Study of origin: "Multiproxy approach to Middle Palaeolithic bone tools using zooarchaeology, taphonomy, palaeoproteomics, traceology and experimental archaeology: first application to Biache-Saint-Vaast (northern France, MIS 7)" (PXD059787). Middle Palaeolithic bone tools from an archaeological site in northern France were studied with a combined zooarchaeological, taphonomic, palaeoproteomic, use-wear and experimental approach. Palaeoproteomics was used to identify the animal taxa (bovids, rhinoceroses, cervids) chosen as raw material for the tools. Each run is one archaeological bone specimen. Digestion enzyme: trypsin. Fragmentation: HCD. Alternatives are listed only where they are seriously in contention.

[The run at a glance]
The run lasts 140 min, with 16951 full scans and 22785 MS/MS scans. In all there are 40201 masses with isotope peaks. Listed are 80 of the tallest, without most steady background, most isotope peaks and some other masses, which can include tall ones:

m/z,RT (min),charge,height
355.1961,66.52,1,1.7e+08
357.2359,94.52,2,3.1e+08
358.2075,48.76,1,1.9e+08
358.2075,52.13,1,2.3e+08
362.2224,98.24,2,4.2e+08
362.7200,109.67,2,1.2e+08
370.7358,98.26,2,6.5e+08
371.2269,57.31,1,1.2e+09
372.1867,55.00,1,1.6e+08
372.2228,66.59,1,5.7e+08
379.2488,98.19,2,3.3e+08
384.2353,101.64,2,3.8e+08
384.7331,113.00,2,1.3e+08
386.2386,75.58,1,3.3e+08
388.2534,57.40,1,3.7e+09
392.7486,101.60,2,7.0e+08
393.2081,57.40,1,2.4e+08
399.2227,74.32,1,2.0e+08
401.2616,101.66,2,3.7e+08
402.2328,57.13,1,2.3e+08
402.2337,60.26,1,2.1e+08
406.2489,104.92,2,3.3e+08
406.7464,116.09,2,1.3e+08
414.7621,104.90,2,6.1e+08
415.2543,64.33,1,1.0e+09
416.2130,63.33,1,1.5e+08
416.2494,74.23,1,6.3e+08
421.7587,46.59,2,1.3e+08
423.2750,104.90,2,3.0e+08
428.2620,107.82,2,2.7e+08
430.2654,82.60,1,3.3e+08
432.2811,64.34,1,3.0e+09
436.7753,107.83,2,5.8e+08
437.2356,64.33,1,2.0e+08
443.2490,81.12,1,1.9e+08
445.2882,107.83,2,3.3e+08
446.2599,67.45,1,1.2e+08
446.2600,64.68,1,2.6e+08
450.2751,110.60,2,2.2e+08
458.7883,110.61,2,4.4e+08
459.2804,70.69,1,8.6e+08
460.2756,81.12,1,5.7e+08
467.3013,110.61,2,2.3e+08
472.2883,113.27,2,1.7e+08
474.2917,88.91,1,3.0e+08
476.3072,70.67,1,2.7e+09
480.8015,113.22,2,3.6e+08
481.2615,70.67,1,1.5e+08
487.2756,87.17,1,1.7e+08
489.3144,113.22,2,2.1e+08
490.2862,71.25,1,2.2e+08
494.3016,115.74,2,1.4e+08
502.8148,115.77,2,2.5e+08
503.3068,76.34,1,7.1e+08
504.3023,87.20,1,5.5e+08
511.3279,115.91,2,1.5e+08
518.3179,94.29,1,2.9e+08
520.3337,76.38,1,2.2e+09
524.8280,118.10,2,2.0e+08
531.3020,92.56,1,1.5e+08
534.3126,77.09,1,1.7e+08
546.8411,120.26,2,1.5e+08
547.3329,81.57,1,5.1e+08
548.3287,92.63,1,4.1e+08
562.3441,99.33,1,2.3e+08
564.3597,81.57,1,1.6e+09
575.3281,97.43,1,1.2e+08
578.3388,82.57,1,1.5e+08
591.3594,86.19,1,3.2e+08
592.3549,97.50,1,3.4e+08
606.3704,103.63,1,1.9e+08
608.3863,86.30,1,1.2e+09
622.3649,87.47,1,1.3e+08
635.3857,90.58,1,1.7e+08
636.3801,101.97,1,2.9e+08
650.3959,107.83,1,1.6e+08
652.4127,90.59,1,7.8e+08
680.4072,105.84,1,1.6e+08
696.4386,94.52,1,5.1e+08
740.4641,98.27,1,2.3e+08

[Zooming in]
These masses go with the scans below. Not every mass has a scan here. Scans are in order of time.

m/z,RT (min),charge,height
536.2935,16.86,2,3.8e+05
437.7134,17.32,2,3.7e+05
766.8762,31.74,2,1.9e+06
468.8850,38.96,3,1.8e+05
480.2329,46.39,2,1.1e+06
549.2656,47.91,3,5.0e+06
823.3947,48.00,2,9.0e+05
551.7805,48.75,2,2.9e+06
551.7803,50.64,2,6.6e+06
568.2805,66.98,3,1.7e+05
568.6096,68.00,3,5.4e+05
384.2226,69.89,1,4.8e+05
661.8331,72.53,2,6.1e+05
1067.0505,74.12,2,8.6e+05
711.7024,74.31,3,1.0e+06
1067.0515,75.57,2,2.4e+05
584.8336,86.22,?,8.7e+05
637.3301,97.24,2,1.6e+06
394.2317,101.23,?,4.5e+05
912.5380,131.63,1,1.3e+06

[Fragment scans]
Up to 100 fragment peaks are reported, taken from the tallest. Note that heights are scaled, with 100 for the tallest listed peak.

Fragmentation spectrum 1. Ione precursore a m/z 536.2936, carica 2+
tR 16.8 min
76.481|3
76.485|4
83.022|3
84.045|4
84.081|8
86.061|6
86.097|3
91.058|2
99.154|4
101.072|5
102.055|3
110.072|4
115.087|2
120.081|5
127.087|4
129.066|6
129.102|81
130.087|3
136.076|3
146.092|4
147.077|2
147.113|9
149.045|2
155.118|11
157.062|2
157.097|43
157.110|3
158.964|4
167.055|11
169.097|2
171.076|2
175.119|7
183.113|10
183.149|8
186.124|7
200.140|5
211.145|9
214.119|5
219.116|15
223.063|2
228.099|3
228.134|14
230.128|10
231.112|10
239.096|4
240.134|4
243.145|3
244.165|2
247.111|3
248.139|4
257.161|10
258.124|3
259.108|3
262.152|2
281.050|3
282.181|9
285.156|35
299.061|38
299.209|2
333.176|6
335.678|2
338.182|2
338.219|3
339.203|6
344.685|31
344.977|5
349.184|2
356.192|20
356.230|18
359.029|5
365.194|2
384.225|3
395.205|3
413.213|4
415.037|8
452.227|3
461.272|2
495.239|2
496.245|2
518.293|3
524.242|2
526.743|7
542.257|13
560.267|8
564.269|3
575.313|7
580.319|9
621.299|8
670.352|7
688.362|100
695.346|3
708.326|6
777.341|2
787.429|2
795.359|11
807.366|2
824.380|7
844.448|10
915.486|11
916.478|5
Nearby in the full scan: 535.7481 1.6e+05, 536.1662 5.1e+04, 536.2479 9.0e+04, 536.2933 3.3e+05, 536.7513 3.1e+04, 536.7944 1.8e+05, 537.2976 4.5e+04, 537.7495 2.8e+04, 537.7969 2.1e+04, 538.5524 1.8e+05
ID: GVAGVP(+15.99)GGKGEK
Conf.: probable, 90%
Interpreted peaks: 84.05 is imm(E-H2O), 84.08 is imm(K-NH3), 101.07 is internal AG-CO, 102.06 is imm(E), 129.07 is internal AG, 129.10 is a2, 130.09 is y1-NH3, 147.11 is y1, 157.10 is b2, 171.08 is internal P(+15.99)G, 186.12 is internal GK, 200.14 is a3, 228.10 is internal P(+15.99)GG, 228.13 is b3, 243.15 is internal GGK, 257.16 is a4, 285.16 is b4, 333.18 is y3, 335.68 is y7-H2O 2+, 344.69 is y7 2+, 356.19 is internal P(+15.99)GGK, 356.23 is a5, 384.23 is b5, 413.21 is internal P(+15.99)GGKG, 461.27 is y4, 518.29 is y5, 542.26 is internal P(+15.99)GGKGE, 575.31 is y6, 670.35 is y7-H2O, 688.36 is y7, 787.43 is y8, 844.45 is y9, 915.49 is y10

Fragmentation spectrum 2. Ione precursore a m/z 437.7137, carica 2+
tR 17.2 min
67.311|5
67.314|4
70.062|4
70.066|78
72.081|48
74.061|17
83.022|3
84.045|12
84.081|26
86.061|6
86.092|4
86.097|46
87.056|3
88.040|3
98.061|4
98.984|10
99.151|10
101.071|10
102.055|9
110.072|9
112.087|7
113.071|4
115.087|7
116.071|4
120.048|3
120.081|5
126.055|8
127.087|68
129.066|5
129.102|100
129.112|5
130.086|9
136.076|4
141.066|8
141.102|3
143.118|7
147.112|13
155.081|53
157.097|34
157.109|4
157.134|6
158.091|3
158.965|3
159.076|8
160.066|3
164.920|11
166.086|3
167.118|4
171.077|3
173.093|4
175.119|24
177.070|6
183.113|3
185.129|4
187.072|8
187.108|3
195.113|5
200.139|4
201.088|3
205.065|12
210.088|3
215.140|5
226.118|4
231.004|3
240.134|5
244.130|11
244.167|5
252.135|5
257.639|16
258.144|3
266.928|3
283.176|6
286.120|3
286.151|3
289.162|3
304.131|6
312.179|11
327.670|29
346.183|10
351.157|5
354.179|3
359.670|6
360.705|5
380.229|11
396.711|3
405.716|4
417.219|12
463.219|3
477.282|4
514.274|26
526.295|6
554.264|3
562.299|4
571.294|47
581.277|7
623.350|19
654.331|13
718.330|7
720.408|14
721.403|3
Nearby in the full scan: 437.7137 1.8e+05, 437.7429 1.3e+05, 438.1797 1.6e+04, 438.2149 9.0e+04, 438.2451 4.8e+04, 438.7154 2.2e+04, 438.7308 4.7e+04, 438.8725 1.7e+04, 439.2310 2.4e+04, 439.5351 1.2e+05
ID: GVM(+15.99)GPAGNR
Conf.: confident, 99%
Interpreted peaks: 70.07 is imm(P), 72.08 is imm(V), 87.06 is imm(N), 112.09 is imm(R-NH3), 129.10 is a2, 129.11 is imm(R), 157.10 is b2, 157.11 is y1-H2O, 158.09 is y1-NH3, 175.12 is y1, 226.12 is internal GPA, 240.13 is b3-CH4SO, 257.64 is y5 2+, 286.12 is b3-H2O, 286.15 is y6 2+, 289.16 is y2, 304.13 is b3, 327.67 is y7-CH4SO 2+, 346.18 is y3, 351.16 is y7-NH3 2+, 359.67 is y7 2+, 405.72 is precursor-CH4SO 2+, 417.22 is y4, 514.27 is y5, 554.26 is y6-NH3, 571.29 is y6, 654.33 is y7-CH4SO, 718.33 is y7

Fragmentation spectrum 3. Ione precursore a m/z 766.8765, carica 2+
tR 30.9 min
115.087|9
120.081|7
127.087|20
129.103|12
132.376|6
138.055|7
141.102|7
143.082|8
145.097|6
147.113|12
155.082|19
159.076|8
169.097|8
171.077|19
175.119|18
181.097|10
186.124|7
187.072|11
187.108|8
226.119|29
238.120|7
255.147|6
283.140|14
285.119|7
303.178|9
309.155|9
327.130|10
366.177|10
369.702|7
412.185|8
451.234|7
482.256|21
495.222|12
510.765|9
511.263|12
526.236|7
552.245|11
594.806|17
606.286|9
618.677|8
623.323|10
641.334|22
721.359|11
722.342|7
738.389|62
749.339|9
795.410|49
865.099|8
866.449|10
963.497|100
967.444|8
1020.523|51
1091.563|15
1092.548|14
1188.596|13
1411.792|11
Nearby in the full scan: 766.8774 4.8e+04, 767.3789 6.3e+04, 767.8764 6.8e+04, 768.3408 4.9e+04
ID: GETGPAGPAGPP(+15.99)GPAGAR
Conf.: likely, 70%
Interpreted peaks: 127.09 is internal GP-CO, 141.10 is internal PA-CO, 143.08 is internal P(+15.99)G-CO, 155.08 is internal GP, 159.08 is a2, 169.10 is internal PA, 171.08 is internal P(+15.99)G, 175.12 is y1, 187.07 is b2, 226.12 is internal GPA, 283.14 is internal GPAG, 303.18 is y3, 327.13 is b4-H2O, 451.23 is internal PAGPAG, 482.26 is y11 2+, 495.22 is b6-H2O, 510.77 is y12 2+, 511.26 is y6-NH3, 552.25 is b7-H2O, 594.81 is y14 2+, 623.32 is y15 2+, 641.33 is y7, 721.36 is y8-NH3, 738.39 is y8, 795.41 is y9, 866.45 is y10, 963.50 is y11, 1020.52 is y12, 1091.56 is y13, 1188.60 is y14

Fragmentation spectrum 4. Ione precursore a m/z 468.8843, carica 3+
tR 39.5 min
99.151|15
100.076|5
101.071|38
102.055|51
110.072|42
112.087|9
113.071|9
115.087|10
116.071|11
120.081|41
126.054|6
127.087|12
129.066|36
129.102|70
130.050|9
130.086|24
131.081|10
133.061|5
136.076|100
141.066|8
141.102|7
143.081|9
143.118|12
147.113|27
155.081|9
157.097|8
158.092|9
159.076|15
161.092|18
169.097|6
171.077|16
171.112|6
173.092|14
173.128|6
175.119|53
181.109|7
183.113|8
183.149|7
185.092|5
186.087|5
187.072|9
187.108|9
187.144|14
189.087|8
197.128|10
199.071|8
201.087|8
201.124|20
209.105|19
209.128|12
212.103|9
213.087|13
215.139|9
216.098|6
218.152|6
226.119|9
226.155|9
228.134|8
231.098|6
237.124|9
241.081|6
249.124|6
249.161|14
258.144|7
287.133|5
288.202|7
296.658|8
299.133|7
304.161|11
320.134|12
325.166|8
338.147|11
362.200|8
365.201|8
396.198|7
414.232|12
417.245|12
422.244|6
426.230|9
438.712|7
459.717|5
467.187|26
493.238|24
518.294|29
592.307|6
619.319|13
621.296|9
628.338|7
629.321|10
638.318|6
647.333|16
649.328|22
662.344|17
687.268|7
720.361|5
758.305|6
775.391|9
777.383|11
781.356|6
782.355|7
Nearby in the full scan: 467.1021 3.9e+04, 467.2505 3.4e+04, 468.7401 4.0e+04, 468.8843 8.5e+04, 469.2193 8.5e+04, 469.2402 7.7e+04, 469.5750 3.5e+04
ID: HAEEYGAETLER
Conf.: confident, 99%
Interpreted peaks: 102.06 is imm(E), 110.07 is imm(H), 112.09 is imm(R-NH3), 136.08 is imm(Y), 158.09 is y1-NH3, 175.12 is y1, 181.11 is a2, 209.11 is b2, 209.13 is y3 2+, 287.13 is y2-NH3, 304.16 is y2, 320.13 is b3-H2O, 338.15 is b3, 417.25 is y3, 467.19 is b4, 518.29 is y4, 629.32 is y5-H2O, 647.33 is y5, 687.27 is b6, 758.31 is b7, 775.39 is y7

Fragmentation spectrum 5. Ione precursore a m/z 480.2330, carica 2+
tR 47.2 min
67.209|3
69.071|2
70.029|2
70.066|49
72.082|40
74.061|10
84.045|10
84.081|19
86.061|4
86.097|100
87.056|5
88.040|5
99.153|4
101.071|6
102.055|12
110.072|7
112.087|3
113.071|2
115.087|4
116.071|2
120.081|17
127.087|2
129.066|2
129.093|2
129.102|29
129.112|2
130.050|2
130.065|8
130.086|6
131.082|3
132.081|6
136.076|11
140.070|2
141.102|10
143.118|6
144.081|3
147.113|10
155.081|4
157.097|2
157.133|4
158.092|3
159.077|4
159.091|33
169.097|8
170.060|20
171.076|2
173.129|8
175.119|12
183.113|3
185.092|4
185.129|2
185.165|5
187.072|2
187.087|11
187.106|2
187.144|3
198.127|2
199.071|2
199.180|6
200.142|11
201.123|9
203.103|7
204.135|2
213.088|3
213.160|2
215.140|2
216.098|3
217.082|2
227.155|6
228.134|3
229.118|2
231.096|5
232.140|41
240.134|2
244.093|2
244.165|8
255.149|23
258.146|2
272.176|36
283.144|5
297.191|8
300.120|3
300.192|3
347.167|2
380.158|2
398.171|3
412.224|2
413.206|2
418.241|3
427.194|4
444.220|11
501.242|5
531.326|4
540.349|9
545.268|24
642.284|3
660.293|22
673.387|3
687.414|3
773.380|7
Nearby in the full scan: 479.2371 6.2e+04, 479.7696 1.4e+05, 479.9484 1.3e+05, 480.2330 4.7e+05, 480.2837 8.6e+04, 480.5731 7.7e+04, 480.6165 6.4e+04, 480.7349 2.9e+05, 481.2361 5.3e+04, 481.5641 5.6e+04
ID: WIDTPDGR
Conf.: confident, 99%
Interpreted peaks: 70.07 is imm(P), 74.06 is imm(T), 86.10 is imm(L/I), 88.04 is imm(D), 112.09 is imm(R-NH3), 129.11 is imm(R), 158.09 is y1-NH3, 159.09 is imm(W), 175.12 is y1, 185.09 is internal PD-CO, 199.07 is internal DT-H2O, 201.12 is internal ID-CO, 213.09 is internal PD, 217.08 is internal DT, 229.12 is internal ID, 232.14 is y2, 272.18 is a2, 347.17 is y3, 427.19 is y4-NH3, 444.22 is y4, 545.27 is y5, 642.28 is y6-H2O, 660.29 is y6, 773.38 is y7

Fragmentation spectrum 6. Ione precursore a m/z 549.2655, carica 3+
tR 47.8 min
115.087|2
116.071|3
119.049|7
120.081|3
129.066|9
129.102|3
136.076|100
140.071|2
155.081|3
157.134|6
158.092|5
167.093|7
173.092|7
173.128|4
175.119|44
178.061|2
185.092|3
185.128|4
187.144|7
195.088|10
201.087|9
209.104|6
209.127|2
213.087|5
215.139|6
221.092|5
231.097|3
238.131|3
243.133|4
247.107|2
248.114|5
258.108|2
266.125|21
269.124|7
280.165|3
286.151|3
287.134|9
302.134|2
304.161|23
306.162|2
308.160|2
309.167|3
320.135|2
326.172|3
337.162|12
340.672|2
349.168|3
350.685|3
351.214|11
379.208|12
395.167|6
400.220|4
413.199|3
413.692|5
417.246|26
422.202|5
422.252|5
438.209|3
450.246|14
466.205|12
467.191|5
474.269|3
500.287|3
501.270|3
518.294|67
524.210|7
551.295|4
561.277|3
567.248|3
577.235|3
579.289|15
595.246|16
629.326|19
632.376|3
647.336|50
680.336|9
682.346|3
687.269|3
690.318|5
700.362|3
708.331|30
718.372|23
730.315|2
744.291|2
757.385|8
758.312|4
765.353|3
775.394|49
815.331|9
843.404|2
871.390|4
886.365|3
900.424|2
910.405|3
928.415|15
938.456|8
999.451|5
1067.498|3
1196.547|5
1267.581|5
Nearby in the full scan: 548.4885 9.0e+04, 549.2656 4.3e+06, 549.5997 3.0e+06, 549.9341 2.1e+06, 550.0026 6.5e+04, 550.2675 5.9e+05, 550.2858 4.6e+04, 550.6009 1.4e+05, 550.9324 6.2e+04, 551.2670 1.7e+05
Relative to scan 4, the neutral mass is about 241.14 Da heavier. The peaks in common include scan 4's y1, y2, y3, y3 2+, y4, y5 and y7. Shifted by that mass: scan 4's b2 to 450.25 (b5 here), b3 to 579.29 (b6 here), b4 to 708.33 (b7 here), b6 to 928.42 (b9 here), b7 to 999.45 (b10 here).
ID: IAGHAEEYGAETLER
Conf.: confident, 99%
Interpreted peaks: 129.07 is internal AG, 136.08 is imm(Y), 157.13 is a2, 158.09 is y1-NH3, 167.09 is internal GH-CO, 173.09 is internal AE-CO, 175.12 is y1, 185.13 is b2, 187.14 is internal TL-CO, 195.09 is internal GH, 201.09 is internal AE, 209.10 is internal HA, 209.13 is y3 2+, 213.09 is internal ET-H2O, 215.14 is internal TL, 221.09 is internal YG, 231.10 is internal ET, 243.13 is internal LE, 258.11 is internal GAE, 266.13 is internal AGH, 286.15 is y2-H2O, 287.13 is y2-NH3, 302.13 is internal AET, 304.16 is y2, 337.16 is internal AGHA, 350.69 is y6-H2O 2+, 351.21 is a4, 379.21 is b4, 395.17 is internal GHAE, 400.22 is y3-NH3, 417.25 is y3, 422.25 is a5, 450.25 is b5, 467.19 is internal HAEE, 500.29 is y4-H2O, 501.27 is y4-NH3, 518.29 is y4, 551.30 is a6, 561.28 is b6-H2O, 579.29 is b6, 629.33 is y5-H2O, 647.34 is y5, 680.34 is a7, 690.32 is b7-H2O, 700.36 is y6-H2O, 708.33 is b7, 718.37 is y6, 757.39 is y7-H2O, 775.39 is y7, 843.40 is a8, 871.39 is b8, 900.42 is a9, 910.41 is b9-H2O, 928.42 is b9, 938.46 is y8, 999.45 is b10, 1067.50 is y9, 1196.55 is y10, 1267.58 is y11

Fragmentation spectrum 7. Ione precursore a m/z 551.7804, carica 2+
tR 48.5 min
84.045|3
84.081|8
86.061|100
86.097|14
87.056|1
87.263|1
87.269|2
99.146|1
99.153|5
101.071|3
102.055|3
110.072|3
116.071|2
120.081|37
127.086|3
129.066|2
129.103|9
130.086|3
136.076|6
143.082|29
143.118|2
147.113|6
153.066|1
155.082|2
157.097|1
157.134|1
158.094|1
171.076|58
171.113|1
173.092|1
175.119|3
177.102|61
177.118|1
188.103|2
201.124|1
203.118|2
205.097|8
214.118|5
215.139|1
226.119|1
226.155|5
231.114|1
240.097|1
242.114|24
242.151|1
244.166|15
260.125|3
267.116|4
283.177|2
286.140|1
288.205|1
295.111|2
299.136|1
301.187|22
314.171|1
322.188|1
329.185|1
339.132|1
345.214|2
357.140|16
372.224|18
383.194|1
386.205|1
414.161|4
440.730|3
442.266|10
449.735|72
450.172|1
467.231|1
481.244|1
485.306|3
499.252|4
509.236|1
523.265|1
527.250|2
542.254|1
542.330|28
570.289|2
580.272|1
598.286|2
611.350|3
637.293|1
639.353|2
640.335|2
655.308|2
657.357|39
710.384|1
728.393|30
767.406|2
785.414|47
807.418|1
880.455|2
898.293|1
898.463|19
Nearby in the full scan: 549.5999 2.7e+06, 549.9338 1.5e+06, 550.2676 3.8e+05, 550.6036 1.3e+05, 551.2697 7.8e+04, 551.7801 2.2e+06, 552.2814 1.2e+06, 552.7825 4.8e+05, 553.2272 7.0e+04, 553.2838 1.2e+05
ID: GFP(+15.99)GADGIAGPK
Conf.: probable, 90%
Interpreted peaks: 84.08 is imm(K-NH3), 86.10 is imm(L/I), 101.07 is internal GA-CO, 120.08 is imm(F), 127.09 is internal GP-CO, 129.07 is internal GA, 129.10 is y1-H2O, 130.09 is y1-NH3, 143.08 is internal P(+15.99)G-CO, 143.12 is internal GI-CO, 147.11 is y1, 155.08 is internal GP, 171.08 is internal P(+15.99)G, 171.11 is internal GI, 177.10 is a2, 205.10 is b2, 226.12 is internal AGP, 226.16 is y2-H2O, 242.11 is internal P(+15.99)GA, 242.15 is internal GIA, 244.17 is y2, 283.18 is y3-H2O, 286.14 is internal DGI, 301.19 is y3, 329.19 is y7 2+, 357.14 is internal P(+15.99)GAD, 372.22 is y4, 414.16 is internal P(+15.99)GADG, 440.73 is y10-H2O 2+, 449.74 is y10 2+, 485.31 is y5, 523.27 is y11 2+, 527.25 is internal P(+15.99)GADGI, 542.33 is y6, 640.34 is y7-NH3, 657.36 is y7, 710.38 is y8-H2O, 728.39 is y8, 767.41 is y9-H2O, 785.41 is y9, 880.46 is y10-H2O, 898.46 is y10

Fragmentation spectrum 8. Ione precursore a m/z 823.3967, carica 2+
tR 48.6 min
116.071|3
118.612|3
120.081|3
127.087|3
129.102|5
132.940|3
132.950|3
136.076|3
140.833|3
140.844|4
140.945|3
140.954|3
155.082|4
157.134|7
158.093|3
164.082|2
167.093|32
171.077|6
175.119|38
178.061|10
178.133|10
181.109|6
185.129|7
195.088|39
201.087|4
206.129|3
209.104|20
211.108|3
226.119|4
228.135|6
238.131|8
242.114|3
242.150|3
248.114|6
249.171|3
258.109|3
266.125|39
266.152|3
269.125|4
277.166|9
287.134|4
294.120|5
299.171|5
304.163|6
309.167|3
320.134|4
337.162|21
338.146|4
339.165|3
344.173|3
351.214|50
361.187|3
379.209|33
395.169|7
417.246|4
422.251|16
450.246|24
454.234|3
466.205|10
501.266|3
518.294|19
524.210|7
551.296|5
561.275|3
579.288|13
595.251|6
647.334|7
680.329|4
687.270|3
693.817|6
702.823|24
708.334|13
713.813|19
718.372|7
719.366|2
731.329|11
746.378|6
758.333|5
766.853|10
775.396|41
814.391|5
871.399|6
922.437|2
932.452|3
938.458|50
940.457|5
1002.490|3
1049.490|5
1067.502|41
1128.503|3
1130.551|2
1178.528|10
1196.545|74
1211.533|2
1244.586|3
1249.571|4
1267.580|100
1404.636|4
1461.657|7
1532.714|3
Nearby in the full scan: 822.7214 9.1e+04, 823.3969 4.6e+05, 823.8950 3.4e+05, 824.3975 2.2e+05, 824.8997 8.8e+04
The same neutral mass as scan 6, in a different charge state. Recurring here: that scan's y4, y5, y6, y7, y8, y9, y10 and y11.
ID: IAGHAEEYGAETLER
Conf.: confident, 99%
Interpreted peaks: 136.08 is imm(Y), 157.13 is a2, 158.09 is y1-NH3, 167.09 is internal GH-CO, 175.12 is y1, 181.11 is internal HA-CO, 185.13 is b2, 195.09 is internal GH, 201.09 is internal AE, 209.10 is internal HA, 242.15 is b3, 258.11 is internal GAE, 266.13 is internal AGH, 287.13 is y2-NH3, 304.16 is y2, 320.13 is internal HAE-H2O, 337.16 is internal AGHA, 338.15 is internal HAE, 351.21 is a4, 379.21 is b4, 395.17 is internal GHAE, 417.25 is y3, 422.25 is a5, 450.25 is b5, 501.27 is y4-NH3, 518.29 is y4, 551.30 is a6, 561.28 is b6-H2O, 579.29 is b6, 647.33 is y5, 693.82 is y12-H2O 2+, 702.82 is y12 2+, 708.33 is b7, 718.37 is y6, 731.33 is y13 2+, 758.33 is y14-NH3 2+, 766.85 is y14 2+, 775.40 is y7, 814.39 is precursor-H2O 2+, 871.40 is b8, 938.46 is y8, 1049.49 is y9-H2O, 1067.50 is y9, 1128.50 is b11, 1178.53 is y10-H2O, 1196.55 is y10, 1211.53 is b12-H2O, 1249.57 is y11-H2O, 1267.58 is y11, 1404.64 is y12, 1461.66 is y13

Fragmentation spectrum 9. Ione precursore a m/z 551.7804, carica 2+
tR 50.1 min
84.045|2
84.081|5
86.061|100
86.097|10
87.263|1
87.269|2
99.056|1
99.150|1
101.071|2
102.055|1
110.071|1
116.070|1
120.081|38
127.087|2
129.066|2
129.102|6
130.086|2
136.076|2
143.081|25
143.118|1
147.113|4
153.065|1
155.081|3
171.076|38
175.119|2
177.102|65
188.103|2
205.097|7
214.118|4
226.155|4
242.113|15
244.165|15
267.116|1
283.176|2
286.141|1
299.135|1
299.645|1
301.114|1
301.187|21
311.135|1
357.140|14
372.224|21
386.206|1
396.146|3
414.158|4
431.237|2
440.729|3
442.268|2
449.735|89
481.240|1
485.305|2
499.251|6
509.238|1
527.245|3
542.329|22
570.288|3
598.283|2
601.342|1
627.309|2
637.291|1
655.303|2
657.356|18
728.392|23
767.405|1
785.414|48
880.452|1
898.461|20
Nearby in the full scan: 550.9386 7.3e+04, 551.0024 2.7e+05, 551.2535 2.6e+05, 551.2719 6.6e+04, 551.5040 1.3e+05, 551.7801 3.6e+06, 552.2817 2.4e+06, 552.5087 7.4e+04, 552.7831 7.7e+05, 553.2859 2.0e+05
The same precursor as scan 7, but 2 min later. The peaks in common include that scan's y4, y5, y6, y7, y8, y9, y10 and y10 2+.
ID: GFP(+15.99)GADGIAGPK
Conf.: probable, 90%
Interpreted peaks: 84.08 is imm(K-NH3), 86.10 is imm(L/I), 101.07 is internal GA-CO, 120.08 is imm(F), 127.09 is internal GP-CO, 129.07 is internal GA, 129.10 is y1-H2O, 130.09 is y1-NH3, 143.08 is internal P(+15.99)G-CO, 147.11 is y1, 155.08 is internal GP, 171.08 is internal P(+15.99)G, 177.10 is a2, 205.10 is b2, 226.16 is y2-H2O, 242.11 is internal P(+15.99)GA, 244.17 is y2, 283.18 is y3-H2O, 286.14 is internal DGI, 301.11 is internal GADG, 301.19 is y3, 357.14 is internal P(+15.99)GAD, 372.22 is y4, 414.16 is internal P(+15.99)GADG, 440.73 is y10-H2O 2+, 449.74 is y10 2+, 485.31 is y5, 527.25 is internal P(+15.99)GADGI, 542.33 is y6, 657.36 is y7, 728.39 is y8, 767.41 is y9-H2O, 785.41 is y9, 880.45 is y10-H2O, 898.46 is y10

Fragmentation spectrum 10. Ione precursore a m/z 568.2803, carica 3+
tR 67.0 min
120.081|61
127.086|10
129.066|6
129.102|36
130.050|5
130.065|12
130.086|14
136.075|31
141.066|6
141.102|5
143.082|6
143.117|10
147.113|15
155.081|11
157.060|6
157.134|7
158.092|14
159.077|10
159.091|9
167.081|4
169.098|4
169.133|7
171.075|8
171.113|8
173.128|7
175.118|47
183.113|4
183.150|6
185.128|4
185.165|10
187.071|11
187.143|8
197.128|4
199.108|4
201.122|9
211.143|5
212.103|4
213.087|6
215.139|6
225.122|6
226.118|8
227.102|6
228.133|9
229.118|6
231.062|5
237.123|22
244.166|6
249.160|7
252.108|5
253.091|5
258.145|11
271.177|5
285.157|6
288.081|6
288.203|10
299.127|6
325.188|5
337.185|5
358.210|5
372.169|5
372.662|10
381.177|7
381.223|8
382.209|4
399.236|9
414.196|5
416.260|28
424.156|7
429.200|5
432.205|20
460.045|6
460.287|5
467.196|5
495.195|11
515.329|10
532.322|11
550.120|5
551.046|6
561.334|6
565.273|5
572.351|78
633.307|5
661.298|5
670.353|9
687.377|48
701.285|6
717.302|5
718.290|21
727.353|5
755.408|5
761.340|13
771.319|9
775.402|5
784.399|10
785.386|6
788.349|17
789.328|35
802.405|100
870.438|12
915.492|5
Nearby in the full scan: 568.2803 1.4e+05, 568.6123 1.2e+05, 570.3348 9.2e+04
ID: FFHNGNAIDDGVQIR
Conf.: confident, 99%
Interpreted peaks: 120.08 is imm(F), 157.13 is internal AI-CO, 158.09 is y1-NH3, 175.12 is y1, 185.13 is internal AI, 201.12 is internal ID-CO, 228.13 is internal VQ, 229.12 is internal ID, 231.06 is internal DD, 252.11 is internal HN, 271.18 is y2-NH3, 285.16 is internal GVQ, 288.08 is internal DDG, 288.20 is y2, 399.24 is y3-NH3, 414.20 is b3-H2O, 416.26 is y3, 432.21 is b3, 515.33 is y4, 572.35 is y5, 670.35 is y6-NH3, 687.38 is y6, 717.30 is b6, 771.32 is b7-NH3, 784.40 is y7-H2O, 785.39 is y7-NH3, 788.35 is b7, 802.41 is y7, 915.49 is y8

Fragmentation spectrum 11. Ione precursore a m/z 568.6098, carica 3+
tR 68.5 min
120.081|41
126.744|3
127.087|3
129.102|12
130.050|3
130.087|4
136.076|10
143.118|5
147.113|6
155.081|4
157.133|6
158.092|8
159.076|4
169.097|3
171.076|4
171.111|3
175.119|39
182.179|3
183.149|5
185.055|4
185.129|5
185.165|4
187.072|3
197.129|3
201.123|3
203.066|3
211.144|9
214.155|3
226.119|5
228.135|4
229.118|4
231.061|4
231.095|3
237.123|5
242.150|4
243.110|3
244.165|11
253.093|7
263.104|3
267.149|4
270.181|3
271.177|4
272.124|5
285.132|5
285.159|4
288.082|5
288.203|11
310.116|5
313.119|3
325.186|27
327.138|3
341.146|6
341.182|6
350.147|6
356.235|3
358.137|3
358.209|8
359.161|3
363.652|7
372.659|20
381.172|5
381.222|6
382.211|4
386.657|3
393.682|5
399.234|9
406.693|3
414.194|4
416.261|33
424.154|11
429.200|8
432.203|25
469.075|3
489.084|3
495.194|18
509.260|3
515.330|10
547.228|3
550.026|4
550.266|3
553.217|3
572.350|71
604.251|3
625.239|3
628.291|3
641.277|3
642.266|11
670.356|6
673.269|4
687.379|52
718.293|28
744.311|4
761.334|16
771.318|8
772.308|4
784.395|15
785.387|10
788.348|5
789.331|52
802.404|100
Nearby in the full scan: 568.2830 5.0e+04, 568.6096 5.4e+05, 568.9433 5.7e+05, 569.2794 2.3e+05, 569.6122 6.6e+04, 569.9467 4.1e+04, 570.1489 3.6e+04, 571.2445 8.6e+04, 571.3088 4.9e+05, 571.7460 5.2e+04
Relative to scan 10, this peptide measures about 0.99 Da heavier. Shared peaks include that scan's b3, y1, y2, y3, y4, y5, y6 and y7. Moved by the same mass: that scan's b6 to 718.29, b7 to 789.33.
ID: FFHN(+0.98)GNAIDDGVQIR
Conf.: confident, 98%
Interpreted peaks: 120.08 is imm(F), 157.13 is internal AI-CO, 158.09 is y1-NH3, 175.12 is y1, 185.13 is internal AI, 201.12 is internal ID-CO, 203.07 is internal DD-CO, 214.16 is internal QI-CO, 228.14 is internal VQ, 229.12 is internal ID, 231.06 is internal DD, 242.15 is internal QI, 243.11 is internal GNA, 253.09 is internal HN(+0.98), 267.15 is a2, 271.18 is y2-NH3, 272.12 is internal DGV, 285.13 is internal FH, 288.08 is internal DDG, 288.20 is y2, 310.12 is internal HN(+0.98)G, 358.14 is internal N(+0.98)GNA, 386.66 is b7-NH3 2+, 399.23 is y3-NH3, 414.19 is b3-H2O, 416.26 is y3, 424.15 is internal HN(+0.98)GN, 432.20 is b3, 515.33 is y4, 547.23 is b4, 572.35 is y5, 604.25 is b5, 670.36 is y6-NH3, 687.38 is y6, 718.29 is b6, 761.33 is a7, 771.32 is b7-H2O, 772.31 is b7-NH3, 784.40 is y7-H2O, 789.33 is b7, 802.40 is y7

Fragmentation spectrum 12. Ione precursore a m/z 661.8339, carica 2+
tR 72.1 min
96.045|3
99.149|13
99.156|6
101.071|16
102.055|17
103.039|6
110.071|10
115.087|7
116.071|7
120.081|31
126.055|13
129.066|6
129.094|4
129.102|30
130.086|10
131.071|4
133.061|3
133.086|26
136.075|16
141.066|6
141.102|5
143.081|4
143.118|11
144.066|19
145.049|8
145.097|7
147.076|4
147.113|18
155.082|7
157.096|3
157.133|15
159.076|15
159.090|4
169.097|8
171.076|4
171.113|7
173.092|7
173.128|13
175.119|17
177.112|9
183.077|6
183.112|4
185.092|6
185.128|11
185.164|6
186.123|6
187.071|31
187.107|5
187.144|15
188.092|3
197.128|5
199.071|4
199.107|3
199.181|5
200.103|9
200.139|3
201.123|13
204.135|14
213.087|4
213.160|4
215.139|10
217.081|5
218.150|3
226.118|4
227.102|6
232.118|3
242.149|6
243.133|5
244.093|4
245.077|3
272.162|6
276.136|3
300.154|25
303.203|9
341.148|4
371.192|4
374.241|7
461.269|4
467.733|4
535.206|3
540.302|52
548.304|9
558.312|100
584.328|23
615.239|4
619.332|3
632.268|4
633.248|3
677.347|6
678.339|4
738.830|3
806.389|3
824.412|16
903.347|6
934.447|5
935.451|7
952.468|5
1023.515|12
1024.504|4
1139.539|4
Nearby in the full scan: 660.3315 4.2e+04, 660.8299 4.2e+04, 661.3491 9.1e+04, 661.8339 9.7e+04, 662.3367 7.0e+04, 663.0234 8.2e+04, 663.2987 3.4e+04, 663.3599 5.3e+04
ID: DAIAQFESSAVGK
Conf.: confident, 99%
Interpreted peaks: 101.07 is imm(Q), 102.06 is imm(E), 120.08 is imm(F), 129.10 is y1-H2O, 130.09 is y1-NH3, 147.11 is y1, 159.08 is a2, 186.12 is y2-H2O, 187.07 is b2, 187.11 is y2-NH3, 204.14 is y2, 272.16 is a3, 300.15 is b3, 303.20 is y3, 371.19 is b4, 374.24 is y4, 461.27 is y5, 467.73 is y9-H2O 2+, 548.30 is y6, 677.35 is y7, 824.41 is y8, 935.45 is y9-NH3, 952.47 is y9, 1023.52 is y10

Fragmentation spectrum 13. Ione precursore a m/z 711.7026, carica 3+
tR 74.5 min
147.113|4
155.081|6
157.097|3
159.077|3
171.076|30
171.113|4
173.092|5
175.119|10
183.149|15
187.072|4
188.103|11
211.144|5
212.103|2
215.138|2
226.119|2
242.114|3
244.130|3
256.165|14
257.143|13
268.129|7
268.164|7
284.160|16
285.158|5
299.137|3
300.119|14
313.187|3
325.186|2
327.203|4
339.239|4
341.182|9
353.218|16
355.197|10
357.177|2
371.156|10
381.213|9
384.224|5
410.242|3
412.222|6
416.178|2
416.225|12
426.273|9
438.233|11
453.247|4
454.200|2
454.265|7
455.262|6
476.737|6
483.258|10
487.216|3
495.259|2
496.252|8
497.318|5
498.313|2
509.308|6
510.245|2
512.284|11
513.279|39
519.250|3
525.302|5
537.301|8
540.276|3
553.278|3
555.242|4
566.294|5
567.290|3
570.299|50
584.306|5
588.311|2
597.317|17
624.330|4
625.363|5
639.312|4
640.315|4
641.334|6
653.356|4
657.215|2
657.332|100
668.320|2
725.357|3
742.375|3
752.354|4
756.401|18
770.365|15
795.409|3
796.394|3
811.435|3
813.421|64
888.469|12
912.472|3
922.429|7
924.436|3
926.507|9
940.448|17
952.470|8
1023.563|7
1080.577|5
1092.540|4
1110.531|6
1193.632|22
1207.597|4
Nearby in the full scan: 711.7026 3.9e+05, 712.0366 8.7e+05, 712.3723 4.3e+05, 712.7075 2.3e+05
ID: GLP(+15.99)GIAGATGEP(+15.99)GPLGVSGPP(+15.99)GAR
Conf.: likely, 70%
Interpreted peaks: 155.08 is internal GP, 157.10 is internal GV, 159.08 is internal TG, 171.08 is internal P(+15.99)G, 171.11 is b2, 173.09 is internal AT, 175.12 is y1, 183.15 is internal PL-CO, 187.07 is internal GE, 211.14 is internal PL, 226.12 is internal GVS-H2O, 242.11 is internal SGP, 244.13 is internal GVS, 256.17 is a3, 257.14 is y5 2+, 268.13 is internal P(+15.99)GP, 268.16 is internal GPL, 284.16 is b3, 300.12 is internal GEP(+15.99), 313.19 is a4, 325.19 is internal GPLG, 341.18 is b4, 355.20 is internal P(+15.99)GIA, 381.21 is internal P(+15.99)GPL, 412.22 is internal P(+15.99)GIAG, 416.23 is y4, 426.27 is a5, 438.23 is internal P(+15.99)GPLG, 454.27 is b5, 483.26 is internal P(+15.99)GIAGA, 496.25 is y5-NH3, 512.28 is y11 2+, 513.28 is y5, 525.30 is b6, 537.30 is internal P(+15.99)GPLGV, 553.28 is y6-NH3, 570.30 is y6, 588.31 is y13-H2O 2+, 597.32 is y13 2+, 625.36 is a8, 653.36 is b8, 657.33 is y7, 756.40 is y8, 795.41 is y9-H2O, 796.39 is y9-NH3, 811.44 is b10, 813.42 is y9, 926.51 is y10, 1023.56 is y11, 1080.58 is y12, 1092.54 is b13-H2O, 1193.63 is y13, 1207.60 is b14

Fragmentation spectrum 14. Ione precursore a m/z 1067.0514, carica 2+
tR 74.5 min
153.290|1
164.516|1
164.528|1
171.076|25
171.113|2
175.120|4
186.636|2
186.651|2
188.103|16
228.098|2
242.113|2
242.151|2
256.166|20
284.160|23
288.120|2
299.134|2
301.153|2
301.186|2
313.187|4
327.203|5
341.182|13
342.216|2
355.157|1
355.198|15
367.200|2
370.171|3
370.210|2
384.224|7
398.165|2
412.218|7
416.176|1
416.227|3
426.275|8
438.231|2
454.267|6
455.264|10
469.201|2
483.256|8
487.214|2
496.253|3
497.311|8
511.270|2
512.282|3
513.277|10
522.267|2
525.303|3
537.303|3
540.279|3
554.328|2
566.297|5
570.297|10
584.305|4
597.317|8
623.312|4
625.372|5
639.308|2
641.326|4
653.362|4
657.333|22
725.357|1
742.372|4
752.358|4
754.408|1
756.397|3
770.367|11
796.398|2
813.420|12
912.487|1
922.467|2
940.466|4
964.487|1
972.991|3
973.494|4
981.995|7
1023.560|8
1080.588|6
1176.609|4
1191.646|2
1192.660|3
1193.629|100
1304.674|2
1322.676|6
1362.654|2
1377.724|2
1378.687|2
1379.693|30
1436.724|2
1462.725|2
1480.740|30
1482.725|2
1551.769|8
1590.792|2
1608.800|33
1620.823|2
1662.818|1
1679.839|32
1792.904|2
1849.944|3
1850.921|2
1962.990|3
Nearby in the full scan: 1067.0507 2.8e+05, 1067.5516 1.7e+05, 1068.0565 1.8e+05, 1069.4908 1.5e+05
ID: GLP(+15.99)GIAGATGEP(+15.99)GPLGVSGPP(+15.99)GAR
Conf.: likely, 75%
Interpreted peaks: 171.08 is internal P(+15.99)G, 171.11 is b2, 175.12 is y1, 242.11 is internal SGP, 242.15 is internal GIA, 256.17 is a3, 284.16 is b3, 288.12 is internal TGE, 301.15 is internal AGAT, 313.19 is a4, 341.18 is b4, 355.20 is internal P(+15.99)GIA, 412.22 is internal P(+15.99)GIAG, 416.23 is y4, 426.28 is a5, 454.27 is b5, 483.26 is internal P(+15.99)GIAGA, 496.25 is y5-NH3, 497.31 is a6, 513.28 is y5, 525.30 is b6, 537.30 is internal P(+15.99)GPLGV, 570.30 is y6, 597.32 is y13 2+, 625.37 is a8, 653.36 is b8, 657.33 is y7, 754.41 is b9, 756.40 is y8, 796.40 is y9-NH3, 813.42 is y9, 922.47 is b11-H2O, 940.47 is b11, 972.99 is y22-H2O 2+, 973.49 is y22-NH3 2+, 982.00 is y22 2+, 1023.56 is y11, 1080.59 is y12, 1176.61 is y13-NH3, 1193.63 is y13, 1304.67 is y14-H2O, 1322.68 is y14, 1362.65 is y15-NH3, 1379.69 is y15, 1462.73 is y16-H2O, 1480.74 is y16, 1551.77 is y17, 1590.79 is y18-H2O, 1608.80 is y18, 1620.82 is b19, 1662.82 is y19-NH3, 1679.84 is y19, 1792.90 is y20, 1849.94 is y21, 1962.99 is y22

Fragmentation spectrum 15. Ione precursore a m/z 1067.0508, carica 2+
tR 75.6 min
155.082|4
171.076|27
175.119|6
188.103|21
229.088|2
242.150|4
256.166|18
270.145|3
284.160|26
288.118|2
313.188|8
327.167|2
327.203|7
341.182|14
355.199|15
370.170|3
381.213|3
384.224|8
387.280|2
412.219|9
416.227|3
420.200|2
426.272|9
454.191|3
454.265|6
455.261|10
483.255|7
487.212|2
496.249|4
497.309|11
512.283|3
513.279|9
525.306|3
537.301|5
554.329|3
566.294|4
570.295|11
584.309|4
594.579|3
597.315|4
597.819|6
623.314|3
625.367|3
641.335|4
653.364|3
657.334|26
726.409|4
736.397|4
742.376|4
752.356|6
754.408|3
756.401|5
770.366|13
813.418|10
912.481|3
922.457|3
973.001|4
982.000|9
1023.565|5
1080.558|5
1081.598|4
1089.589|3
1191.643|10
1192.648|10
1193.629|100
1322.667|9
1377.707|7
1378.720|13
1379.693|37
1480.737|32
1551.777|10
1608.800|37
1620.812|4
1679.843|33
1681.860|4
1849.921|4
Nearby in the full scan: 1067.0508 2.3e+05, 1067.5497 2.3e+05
ID: GLP(+15.99)GIAGATGEP(+15.99)GPLGVSGPP(+15.99)GAR
Conf.: likely, 75%
Interpreted peaks: 155.08 is internal GP, 171.08 is internal P(+15.99)G, 175.12 is y1, 242.15 is internal GIA, 256.17 is a3, 284.16 is b3, 288.12 is internal TGE, 313.19 is a4, 341.18 is b4, 355.20 is internal P(+15.99)GIA, 381.21 is internal P(+15.99)GPL, 412.22 is internal P(+15.99)GIAG, 416.23 is y4, 426.27 is a5, 454.27 is b5, 483.26 is internal P(+15.99)GIAGA, 496.25 is y5-NH3, 497.31 is a6, 513.28 is y5, 525.31 is b6, 537.30 is internal P(+15.99)GPLGV, 570.30 is y6, 597.32 is y13 2+, 597.82 is y13 2+ M+1, 625.37 is a8, 653.36 is b8, 657.33 is y7, 736.40 is b9-H2O, 754.41 is b9, 756.40 is y8, 813.42 is y9, 922.46 is b11-H2O, 973.00 is y22-H2O 2+, 982.00 is y22 2+, 1023.57 is y11, 1193.63 is y13, 1322.67 is y14, 1377.71 is b16, 1379.69 is y15, 1480.74 is y16, 1551.78 is y17, 1608.80 is y18, 1620.81 is b19, 1679.84 is y19, 1849.92 is y21

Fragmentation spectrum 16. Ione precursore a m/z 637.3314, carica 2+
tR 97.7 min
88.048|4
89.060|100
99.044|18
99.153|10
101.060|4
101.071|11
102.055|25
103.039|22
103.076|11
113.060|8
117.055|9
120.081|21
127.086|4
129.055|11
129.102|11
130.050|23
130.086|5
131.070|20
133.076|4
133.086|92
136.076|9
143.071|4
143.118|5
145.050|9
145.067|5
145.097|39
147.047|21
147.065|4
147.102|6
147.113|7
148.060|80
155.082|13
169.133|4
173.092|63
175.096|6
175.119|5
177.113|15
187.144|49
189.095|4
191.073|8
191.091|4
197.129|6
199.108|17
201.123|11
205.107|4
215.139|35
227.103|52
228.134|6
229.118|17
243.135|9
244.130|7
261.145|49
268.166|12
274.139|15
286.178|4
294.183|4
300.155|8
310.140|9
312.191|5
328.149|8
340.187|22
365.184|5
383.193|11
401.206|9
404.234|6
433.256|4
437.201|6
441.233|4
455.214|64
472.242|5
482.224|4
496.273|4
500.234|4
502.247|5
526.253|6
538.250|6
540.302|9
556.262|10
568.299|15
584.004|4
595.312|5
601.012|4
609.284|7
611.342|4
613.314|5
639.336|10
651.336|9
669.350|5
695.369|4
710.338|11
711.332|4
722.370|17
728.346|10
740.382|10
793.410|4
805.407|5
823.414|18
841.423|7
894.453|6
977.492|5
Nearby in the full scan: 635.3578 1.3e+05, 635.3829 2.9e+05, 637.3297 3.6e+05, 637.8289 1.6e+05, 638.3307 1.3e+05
ID: TATPEIDLATLE
Conf.: confident, 99%
Interpreted peaks: 102.06 is imm(E), 130.05 is y1-H2O, 145.10 is a2, 148.06 is y1, 155.08 is b2-H2O, 173.09 is b2, 243.14 is y2-H2O, 261.15 is y2, 268.17 is internal LAT-H2O, 274.14 is b3, 286.18 is internal LAT, 300.16 is internal DLA, 310.14 is internal TPE-H2O, 328.15 is internal TPE, 340.19 is internal PEI, 401.21 is internal DLAT, 441.23 is internal TPEI, 455.21 is internal PEID, 472.24 is a5, 482.22 is b5-H2O, 500.23 is b5, 568.30 is internal PEIDL, 595.31 is b6-H2O, 613.31 is b6, 639.34 is internal PEIDLA, 710.34 is b7-H2O, 728.35 is b7, 823.41 is b8-H2O, 841.42 is b8, 894.45 is b9-H2O

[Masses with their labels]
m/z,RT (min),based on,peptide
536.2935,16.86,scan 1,GVAGVP(+15.99)GGKGEK
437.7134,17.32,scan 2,GVM(+15.99)GPAGNR
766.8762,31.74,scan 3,GETGPAGPAGPP(+15.99)GPAGAR (uncertain)
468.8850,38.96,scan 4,HAEEYGAETLER
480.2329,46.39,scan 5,WIDTPDGR
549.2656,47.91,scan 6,IAGHAEEYGAETLER
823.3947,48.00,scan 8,IAGHAEEYGAETLER
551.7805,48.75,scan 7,GFP(+15.99)GADGIAGPK
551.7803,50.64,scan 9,GFP(+15.99)GADGIAGPK
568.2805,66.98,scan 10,FFHNGNAIDDGVQIR
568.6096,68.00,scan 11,FFHN(+0.98)GNAIDDGVQIR
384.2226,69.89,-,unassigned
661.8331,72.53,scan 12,DAIAQFESSAVGK
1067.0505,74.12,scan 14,GLP(+15.99)GIAGATGEP(+15.99)GPLGVSGPP(+15.99)GAR (uncertain)
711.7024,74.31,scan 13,GLP(+15.99)GIAGATGEP(+15.99)GPLGVSGPP(+15.99)GAR (uncertain)
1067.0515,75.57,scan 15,GLP(+15.99)GIAGATGEP(+15.99)GPLGVSGPP(+15.99)GAR (uncertain)
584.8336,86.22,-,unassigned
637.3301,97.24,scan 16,TATPEIDLATLE
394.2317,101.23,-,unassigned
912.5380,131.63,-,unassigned